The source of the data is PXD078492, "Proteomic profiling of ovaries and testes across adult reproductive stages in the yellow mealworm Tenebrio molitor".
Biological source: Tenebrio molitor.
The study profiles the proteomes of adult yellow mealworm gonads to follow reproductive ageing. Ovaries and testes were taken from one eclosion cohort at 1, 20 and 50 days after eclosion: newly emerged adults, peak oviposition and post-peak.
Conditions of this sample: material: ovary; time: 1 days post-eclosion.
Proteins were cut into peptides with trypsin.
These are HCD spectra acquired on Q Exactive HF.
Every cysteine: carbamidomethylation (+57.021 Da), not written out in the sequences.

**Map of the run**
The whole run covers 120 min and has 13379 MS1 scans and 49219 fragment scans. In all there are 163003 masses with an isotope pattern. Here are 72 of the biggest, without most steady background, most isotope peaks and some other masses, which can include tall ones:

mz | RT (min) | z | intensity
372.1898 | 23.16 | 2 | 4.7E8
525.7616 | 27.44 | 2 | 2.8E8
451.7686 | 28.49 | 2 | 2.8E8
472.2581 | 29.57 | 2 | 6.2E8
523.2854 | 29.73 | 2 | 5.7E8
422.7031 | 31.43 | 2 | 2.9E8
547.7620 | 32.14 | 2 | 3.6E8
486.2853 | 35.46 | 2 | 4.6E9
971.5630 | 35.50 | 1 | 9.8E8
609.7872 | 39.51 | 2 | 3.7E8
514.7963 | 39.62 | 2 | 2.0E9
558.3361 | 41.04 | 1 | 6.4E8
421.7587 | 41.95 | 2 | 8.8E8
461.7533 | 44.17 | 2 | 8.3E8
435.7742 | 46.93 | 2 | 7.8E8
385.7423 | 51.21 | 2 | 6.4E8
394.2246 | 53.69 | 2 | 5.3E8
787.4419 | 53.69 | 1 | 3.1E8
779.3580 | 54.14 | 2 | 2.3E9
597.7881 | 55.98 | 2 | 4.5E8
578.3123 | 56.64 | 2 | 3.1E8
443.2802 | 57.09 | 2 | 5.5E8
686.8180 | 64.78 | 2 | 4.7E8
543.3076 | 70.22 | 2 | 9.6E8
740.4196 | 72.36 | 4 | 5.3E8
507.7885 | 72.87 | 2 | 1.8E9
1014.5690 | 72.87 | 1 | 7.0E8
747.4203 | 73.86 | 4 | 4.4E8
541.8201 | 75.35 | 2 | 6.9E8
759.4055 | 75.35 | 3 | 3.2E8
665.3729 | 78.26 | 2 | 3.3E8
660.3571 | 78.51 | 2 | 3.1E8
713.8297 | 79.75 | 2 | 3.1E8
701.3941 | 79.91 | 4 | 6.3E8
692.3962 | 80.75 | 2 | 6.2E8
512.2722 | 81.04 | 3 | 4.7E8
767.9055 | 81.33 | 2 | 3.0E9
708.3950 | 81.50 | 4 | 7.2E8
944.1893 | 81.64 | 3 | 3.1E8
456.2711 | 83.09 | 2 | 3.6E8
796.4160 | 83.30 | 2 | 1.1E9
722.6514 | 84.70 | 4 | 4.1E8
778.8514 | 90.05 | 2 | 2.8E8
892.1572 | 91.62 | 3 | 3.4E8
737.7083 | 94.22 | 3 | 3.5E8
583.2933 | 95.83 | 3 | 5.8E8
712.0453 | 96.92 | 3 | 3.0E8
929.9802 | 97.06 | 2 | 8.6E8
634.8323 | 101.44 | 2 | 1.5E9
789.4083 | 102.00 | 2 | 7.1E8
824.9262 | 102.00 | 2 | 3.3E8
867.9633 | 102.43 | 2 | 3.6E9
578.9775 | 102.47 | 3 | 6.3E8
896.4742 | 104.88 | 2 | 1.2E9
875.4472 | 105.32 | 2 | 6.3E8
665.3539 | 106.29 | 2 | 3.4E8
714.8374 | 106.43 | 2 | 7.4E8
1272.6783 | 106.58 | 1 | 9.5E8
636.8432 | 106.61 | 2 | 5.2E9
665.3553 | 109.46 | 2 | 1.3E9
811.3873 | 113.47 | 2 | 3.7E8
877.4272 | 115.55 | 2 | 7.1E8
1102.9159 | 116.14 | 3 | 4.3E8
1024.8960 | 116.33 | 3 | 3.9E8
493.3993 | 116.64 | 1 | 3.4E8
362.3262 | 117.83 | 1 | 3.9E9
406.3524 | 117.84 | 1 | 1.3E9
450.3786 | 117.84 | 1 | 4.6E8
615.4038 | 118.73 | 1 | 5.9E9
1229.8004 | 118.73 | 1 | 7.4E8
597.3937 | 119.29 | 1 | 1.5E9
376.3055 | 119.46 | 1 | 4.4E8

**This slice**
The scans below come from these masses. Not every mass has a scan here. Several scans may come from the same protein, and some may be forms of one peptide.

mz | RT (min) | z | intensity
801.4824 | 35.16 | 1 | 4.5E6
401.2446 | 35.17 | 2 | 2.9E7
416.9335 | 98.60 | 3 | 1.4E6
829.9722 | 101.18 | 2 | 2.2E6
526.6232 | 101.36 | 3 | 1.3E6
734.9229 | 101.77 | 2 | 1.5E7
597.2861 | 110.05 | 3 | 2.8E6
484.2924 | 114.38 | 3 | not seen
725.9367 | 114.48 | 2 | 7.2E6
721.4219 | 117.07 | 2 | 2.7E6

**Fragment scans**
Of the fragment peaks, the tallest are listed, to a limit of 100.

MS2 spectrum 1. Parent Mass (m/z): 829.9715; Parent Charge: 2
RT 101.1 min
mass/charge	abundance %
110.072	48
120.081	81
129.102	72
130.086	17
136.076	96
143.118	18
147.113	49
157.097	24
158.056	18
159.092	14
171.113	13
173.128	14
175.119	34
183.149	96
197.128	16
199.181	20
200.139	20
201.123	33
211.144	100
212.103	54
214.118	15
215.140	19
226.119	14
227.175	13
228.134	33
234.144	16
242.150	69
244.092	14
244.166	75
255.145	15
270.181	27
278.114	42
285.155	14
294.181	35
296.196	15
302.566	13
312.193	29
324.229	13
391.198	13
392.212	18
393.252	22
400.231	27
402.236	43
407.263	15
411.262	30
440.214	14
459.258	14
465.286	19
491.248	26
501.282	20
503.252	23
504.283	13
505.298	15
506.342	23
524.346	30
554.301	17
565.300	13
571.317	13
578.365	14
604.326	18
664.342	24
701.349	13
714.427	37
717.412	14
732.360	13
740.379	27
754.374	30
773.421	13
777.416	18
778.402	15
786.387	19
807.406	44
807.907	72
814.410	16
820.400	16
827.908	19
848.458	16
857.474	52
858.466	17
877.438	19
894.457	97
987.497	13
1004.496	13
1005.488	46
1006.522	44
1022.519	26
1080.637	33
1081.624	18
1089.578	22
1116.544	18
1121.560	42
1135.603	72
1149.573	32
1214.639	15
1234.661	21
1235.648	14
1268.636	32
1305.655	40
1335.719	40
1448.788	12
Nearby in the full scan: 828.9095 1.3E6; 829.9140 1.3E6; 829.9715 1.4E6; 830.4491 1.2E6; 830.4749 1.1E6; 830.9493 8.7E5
Top candidate: IPITVIQPYEIASSK [almost certain, 99%]
Protein: Tripeptidyl-peptidase 2 (GEV33_006779, A0A8J6LBN6)
Annotated peaks:
mz,ion
129.102,y1-H2O
130.086,y1-NH3
136.076,imm Y
147.113,y1
183.149,a2
211.144,b2
234.144,y2
294.181,int PIT-H2O
312.193,int PIT
324.229,b3
392.212,y4
407.263,b4-H2O
411.262,int PITV
503.252,y9-NH3²⁺
505.298,y5
506.342,b5-H2O
524.346,b5
773.421,y14²⁺
877.438,y8-NH3
894.457,y8
1004.496,y9-H2O
1005.488,y9-NH3
1022.519,y9
1135.603,y10
1234.661,y11
1335.719,y12
1448.788,y13

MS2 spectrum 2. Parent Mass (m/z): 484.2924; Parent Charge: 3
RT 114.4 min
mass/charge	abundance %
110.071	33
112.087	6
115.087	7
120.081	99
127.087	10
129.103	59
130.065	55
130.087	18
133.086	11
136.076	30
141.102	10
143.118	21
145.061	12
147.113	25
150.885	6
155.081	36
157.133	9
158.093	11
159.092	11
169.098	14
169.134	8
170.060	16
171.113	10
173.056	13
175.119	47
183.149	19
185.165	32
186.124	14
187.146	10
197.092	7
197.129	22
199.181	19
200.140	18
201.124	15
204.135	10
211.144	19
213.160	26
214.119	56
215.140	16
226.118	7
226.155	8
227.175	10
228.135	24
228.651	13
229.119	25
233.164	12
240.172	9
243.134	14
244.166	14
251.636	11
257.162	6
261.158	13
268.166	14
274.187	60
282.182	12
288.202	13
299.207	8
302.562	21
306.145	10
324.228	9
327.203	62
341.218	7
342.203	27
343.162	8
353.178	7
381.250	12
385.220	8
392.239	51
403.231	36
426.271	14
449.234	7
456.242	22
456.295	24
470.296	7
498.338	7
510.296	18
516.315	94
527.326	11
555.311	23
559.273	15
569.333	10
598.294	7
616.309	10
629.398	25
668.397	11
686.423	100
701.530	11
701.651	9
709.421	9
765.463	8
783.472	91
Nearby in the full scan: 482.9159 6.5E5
Top candidate: VNIVEIPGILEVR [almost certain, 99%]
Protein: Tripeptidyl-peptidase 2 (GEV33_006779, A0A8J6LBN6)
Annotated peaks:
mz,ion
112.087,imm R-NH3
158.093,y1-NH3
175.119,y1
186.124,a2
197.092,b2-NH3
214.119,b2
257.162,y2-NH3
268.166,int IPG
274.187,y2
299.207,a3
327.203,b3
342.203,int IVE
381.250,int IPGI
385.220,y3-H2O
392.239,y7²⁺
403.231,y3
426.271,b4
510.296,int PGILE
516.315,y4
555.311,b5
629.398,y5
668.397,b6
686.423,y6
783.472,y7

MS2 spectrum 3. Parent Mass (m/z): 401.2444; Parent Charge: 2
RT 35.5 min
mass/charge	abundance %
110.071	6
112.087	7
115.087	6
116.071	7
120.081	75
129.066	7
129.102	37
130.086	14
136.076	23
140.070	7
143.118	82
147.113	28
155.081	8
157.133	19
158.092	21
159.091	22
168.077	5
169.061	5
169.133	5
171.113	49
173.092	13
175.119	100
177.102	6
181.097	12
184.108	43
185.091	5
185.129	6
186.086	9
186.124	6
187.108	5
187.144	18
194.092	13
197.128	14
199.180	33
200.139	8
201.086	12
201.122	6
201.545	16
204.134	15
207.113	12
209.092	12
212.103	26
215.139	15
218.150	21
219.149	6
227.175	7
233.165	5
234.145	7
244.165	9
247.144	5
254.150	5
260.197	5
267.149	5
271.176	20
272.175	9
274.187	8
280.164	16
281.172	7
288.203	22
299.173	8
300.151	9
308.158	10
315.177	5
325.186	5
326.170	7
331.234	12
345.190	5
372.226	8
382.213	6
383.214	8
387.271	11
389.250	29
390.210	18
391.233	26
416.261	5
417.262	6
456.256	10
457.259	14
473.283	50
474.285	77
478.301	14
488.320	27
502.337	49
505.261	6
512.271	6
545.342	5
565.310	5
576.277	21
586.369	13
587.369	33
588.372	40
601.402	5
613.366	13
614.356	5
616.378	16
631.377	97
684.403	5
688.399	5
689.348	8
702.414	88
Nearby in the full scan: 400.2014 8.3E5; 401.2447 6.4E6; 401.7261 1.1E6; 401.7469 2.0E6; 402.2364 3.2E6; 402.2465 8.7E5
Top candidate: VAEITLR [almost certain, 98%]
Protein: Tripeptidyl-peptidase 2 (GEV33_006779, A0A8J6LBN6)
Annotated peaks:
mz,ion
112.087,imm R-NH3
143.118,a2
158.092,y1-NH3
171.113,b2
175.119,y1
271.176,y2-NH3
288.203,y2
372.226,y3-NH3
389.250,y3
502.337,y4
613.366,y5-H2O
614.356,y5-NH3
631.377,y5
684.403,y6-H2O
702.414,y6

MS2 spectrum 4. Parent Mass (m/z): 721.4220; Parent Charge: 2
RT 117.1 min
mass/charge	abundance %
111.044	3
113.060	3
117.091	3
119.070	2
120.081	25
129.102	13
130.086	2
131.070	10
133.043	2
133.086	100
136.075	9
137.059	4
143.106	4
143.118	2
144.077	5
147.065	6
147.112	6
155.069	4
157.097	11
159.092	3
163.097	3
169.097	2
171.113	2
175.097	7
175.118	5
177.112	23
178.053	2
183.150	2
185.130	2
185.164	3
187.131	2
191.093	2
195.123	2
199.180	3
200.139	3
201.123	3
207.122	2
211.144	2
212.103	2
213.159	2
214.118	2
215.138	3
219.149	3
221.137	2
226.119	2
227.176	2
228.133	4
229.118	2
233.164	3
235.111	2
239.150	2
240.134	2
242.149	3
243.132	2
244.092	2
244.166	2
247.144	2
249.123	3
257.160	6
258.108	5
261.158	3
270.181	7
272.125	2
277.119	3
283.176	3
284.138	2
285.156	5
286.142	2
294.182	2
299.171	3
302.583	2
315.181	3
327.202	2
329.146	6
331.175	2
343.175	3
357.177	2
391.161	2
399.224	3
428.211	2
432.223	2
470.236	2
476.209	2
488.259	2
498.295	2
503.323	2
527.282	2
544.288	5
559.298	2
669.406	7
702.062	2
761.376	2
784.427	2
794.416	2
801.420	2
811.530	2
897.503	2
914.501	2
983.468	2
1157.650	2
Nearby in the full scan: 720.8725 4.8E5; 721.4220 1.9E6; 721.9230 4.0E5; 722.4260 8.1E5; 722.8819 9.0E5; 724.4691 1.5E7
Top candidate: no confident match

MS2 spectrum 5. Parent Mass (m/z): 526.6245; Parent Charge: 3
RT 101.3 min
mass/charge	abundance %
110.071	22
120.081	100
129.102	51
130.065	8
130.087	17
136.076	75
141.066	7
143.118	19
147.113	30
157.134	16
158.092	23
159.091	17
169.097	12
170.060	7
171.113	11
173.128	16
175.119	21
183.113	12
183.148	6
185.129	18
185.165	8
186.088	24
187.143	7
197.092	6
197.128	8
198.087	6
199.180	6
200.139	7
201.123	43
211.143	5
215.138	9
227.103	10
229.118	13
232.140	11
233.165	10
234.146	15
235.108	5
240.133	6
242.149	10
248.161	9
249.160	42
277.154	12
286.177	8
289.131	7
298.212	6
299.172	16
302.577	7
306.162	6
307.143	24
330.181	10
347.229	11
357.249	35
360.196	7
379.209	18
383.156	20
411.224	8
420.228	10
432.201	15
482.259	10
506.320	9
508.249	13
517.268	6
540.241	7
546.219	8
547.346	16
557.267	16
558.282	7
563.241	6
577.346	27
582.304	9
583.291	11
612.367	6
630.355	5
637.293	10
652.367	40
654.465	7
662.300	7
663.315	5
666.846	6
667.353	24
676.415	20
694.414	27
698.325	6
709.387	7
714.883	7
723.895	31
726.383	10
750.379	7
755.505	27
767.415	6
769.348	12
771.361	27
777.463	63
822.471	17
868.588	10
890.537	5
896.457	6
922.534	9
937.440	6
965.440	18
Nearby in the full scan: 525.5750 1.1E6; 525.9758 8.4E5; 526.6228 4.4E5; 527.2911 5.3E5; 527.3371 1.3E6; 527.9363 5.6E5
Top candidate: KQENGVDIFSLLSK [almost certain, 98%]
Protein: mRNA-decapping enzyme C-terminal domain-containing protein (GEV33_003227, A0A8J6LE92)
Annotated peaks:
mz,ion
120.081,b2-H2O²⁺
129.102,y1-H2O
130.087,y1-NH3
147.113,y1
234.146,y2
240.133,b2-NH3
347.229,y3
540.241,b5-NH3
547.346,y5
557.267,b5
694.414,y6
771.361,b7

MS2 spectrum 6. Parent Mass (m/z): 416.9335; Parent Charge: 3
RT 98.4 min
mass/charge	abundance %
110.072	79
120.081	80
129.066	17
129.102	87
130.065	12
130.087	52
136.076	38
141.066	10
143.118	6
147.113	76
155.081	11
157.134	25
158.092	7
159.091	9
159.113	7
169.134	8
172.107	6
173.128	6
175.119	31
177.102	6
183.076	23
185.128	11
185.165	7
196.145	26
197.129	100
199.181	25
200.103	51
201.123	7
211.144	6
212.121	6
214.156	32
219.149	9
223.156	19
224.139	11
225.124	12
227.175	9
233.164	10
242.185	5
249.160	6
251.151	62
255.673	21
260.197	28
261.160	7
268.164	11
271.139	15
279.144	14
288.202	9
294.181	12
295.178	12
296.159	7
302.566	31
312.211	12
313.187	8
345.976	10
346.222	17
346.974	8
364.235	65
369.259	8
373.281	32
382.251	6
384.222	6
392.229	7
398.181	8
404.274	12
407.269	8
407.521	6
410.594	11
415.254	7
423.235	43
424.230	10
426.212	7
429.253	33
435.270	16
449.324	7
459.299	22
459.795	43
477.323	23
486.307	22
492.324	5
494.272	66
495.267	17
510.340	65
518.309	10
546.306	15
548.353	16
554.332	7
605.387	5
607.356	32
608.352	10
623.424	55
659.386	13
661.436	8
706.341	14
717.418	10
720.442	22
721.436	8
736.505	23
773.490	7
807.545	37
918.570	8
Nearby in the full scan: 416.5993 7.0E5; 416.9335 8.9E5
Top candidate: QLAQALIHLLK via the M+1 peak [almost certain, 99%]
Protein: mRNA-decapping enzyme C-terminal domain-containing protein (GEV33_003227, A0A8J6LE92)
Annotated peaks:
mz,ion
110.072,imm H
129.102,y1-H2O
130.087,y1-NH3
147.113,y1
157.134,int LA-CO
172.107,int AQ-CO
185.128,int LA
199.181,int LI-CO
200.103,int AQ
214.156,a2
223.156,int IH-CO
224.139,b2-H2O
225.124,b2-NH3
227.175,int LI
242.185,y2-H2O
251.151,int IH
255.673,y4²⁺
260.197,y2
271.139,int AQA
295.178,b3-H2O
296.159,b3-NH3
313.187,b3
364.235,int LIH
373.281,y3
384.222,int LAQA
404.274,y7²⁺
410.594,parent-H2O³⁺
423.235,b4-H2O
429.253,b8-H2O²⁺
435.270,int ALIH
459.795,y8-NH3²⁺
494.272,b5-H2O
510.340,y4
607.356,b6-H2O
623.424,y5
720.442,b7-H2O
736.505,y6
807.545,y7
918.570,y8-NH3

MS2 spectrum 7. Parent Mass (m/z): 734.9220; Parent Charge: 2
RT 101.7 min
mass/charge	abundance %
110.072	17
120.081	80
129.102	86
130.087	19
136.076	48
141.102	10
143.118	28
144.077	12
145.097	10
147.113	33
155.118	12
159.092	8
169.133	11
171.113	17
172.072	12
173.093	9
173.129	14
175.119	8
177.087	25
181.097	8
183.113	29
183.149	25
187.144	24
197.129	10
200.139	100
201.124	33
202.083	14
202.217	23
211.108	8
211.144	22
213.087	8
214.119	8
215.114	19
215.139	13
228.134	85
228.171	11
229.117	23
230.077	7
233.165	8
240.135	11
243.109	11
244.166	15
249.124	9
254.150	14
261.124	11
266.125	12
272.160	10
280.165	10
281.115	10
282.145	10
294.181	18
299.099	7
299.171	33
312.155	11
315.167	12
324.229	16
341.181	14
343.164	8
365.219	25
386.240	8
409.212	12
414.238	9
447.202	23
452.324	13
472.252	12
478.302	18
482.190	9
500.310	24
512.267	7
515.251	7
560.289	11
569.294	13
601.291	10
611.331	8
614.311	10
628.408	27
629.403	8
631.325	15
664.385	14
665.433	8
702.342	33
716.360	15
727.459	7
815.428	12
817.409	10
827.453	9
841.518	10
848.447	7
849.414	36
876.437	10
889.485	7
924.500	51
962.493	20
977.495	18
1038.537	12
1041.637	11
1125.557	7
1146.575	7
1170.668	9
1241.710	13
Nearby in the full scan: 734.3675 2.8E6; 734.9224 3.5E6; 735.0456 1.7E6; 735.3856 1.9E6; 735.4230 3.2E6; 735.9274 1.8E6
Top candidate: no reliable match
Several fragments fit a peptide of similar m/z: LDNSNPYWLAFK [z=2] - y1 147.113, b2 229.117, y2 294.181, b3 343.164, y3 365.219, y4 478.302, y5 664.385, y7 924.500, y8 1038.537

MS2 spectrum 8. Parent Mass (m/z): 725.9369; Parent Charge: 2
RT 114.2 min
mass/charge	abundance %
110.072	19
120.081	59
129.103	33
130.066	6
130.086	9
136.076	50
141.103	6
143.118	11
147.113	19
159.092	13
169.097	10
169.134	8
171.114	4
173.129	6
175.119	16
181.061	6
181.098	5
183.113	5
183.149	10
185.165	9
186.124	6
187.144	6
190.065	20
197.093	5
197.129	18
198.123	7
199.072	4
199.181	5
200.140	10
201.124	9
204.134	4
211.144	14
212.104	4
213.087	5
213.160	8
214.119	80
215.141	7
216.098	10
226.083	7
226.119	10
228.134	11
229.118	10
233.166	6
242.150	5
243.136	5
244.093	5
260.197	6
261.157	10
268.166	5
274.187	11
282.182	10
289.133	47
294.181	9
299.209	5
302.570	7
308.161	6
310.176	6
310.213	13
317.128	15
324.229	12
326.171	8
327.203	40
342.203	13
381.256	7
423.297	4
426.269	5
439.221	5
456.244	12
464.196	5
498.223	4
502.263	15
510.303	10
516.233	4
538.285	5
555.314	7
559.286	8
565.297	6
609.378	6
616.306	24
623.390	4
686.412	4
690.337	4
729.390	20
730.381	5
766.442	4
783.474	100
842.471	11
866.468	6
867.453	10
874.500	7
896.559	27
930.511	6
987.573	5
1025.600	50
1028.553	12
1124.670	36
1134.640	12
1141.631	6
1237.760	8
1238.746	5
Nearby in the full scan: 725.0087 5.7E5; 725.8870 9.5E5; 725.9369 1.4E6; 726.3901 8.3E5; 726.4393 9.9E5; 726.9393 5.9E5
The same neutral mass as scan 2, at another charge and at about the same time. The peaks in common include scan 2's b2, b3, b4, b5, y1, y2 and y7.
Top candidate: VNIVEIPGILEVR [almost certain, 99%]
Protein: Tripeptidyl-peptidase 2 (GEV33_006779, A0A8J6LBN6)
Annotated peaks:
mz,ion
175.119,y1
186.124,a2
197.093,b2-NH3
214.119,b2
268.166,int IPG
274.187,y2
299.209,a3
310.176,b3-NH3
327.203,b3
342.203,int IVE
426.269,b4
456.244,int NIVE
538.285,b5-NH3
555.314,b5
766.442,y7-NH3
783.474,y7
896.559,y8
1025.600,y9
1124.670,y10
1237.760,y11

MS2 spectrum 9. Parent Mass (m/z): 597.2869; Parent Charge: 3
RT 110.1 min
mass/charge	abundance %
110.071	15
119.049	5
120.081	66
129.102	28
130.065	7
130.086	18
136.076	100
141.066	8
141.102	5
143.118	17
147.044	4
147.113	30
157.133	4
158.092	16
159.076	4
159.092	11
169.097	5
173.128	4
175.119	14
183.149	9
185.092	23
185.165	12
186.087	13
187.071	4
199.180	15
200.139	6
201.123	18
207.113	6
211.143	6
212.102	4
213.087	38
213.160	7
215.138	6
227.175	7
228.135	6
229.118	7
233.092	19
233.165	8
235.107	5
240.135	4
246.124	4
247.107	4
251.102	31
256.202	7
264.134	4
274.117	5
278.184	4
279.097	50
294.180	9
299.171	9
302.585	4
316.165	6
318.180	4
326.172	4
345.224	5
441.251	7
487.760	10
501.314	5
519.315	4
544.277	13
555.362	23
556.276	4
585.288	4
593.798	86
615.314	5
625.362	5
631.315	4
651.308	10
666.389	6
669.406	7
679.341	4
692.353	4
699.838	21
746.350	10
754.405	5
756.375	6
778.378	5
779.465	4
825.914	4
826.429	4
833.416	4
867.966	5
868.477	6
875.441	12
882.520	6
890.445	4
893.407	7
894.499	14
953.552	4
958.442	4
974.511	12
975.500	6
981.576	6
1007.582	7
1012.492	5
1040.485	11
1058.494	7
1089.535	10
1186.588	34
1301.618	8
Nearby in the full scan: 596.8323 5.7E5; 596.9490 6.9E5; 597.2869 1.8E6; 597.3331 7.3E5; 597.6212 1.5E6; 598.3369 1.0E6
Top candidate: YDLPDPDVYRDFFK [almost certain, 99%]
Protein: Tripeptidyl-peptidase 2 (GEV33_006779, A0A8J6LBN6)
Annotated peaks:
mz,ion
120.081,imm F
129.102,y1-H2O
130.086,y1-NH3
136.076,imm Y
147.113,y1
183.149,int LP-CO
185.092,int PD-CO
201.123,int DL-CO
211.143,int LP
213.087,int PD
229.118,int DL
251.102,a2
279.097,b2
294.180,y2
326.172,int DLP
441.251,y3
487.760,y7²⁺
556.276,y4
585.288,y9-NH3²⁺
593.798,y9²⁺
631.315,int PDVYR
651.308,y10²⁺
699.838,y11²⁺
746.350,int PDVYRD
756.375,y12²⁺
875.441,y6
974.511,y7
1089.535,y8
1186.588,y9
1301.618,y10

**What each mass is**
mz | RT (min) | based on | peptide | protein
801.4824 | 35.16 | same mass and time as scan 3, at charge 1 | VAEITLR | Tripeptidyl-peptidase 2 (A0A8J6LBN6)
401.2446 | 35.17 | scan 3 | VAEITLR | Tripeptidyl-peptidase 2 (A0A8J6LBN6)
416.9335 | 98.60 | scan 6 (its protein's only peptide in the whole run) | QLAQALIHLLK via the M+1 peak | mRNA-decapping enzyme C-terminal domain-containing protein (A0A8J6LE92) (rests on one peptide)
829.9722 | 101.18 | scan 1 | IPITVIQPYEIASSK | Tripeptidyl-peptidase 2 (A0A8J6LBN6)
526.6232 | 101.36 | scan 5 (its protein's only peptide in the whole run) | KQENGVDIFSLLSK | mRNA-decapping enzyme C-terminal domain-containing protein (A0A8J6LE92) (rests on one peptide)
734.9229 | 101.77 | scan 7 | not assigned | -
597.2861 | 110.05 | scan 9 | YDLPDPDVYRDFFK | Tripeptidyl-peptidase 2 (A0A8J6LBN6)
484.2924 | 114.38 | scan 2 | VNIVEIPGILEVR | Tripeptidyl-peptidase 2 (A0A8J6LBN6)
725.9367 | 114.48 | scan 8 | VNIVEIPGILEVR | Tripeptidyl-peptidase 2 (A0A8J6LBN6)
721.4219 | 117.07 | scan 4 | not assigned | -

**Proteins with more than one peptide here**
- Scans 1, 2, 3, 8 and 9: 4 peptides of Tripeptidyl-peptidase 2 (GEV33_006779, A0A8J6LBN6). These scans cover residues 736-742, 868-880, 1075-1088 and 1661-1675 of its 2284 residues.
- Scans 5 and 6: 2 peptides of mRNA-decapping enzyme C-terminal domain-containing protein (GEV33_003227, A0A8J6LE92). These scans cover residues 137-150 and 358-368 of its 397 residues.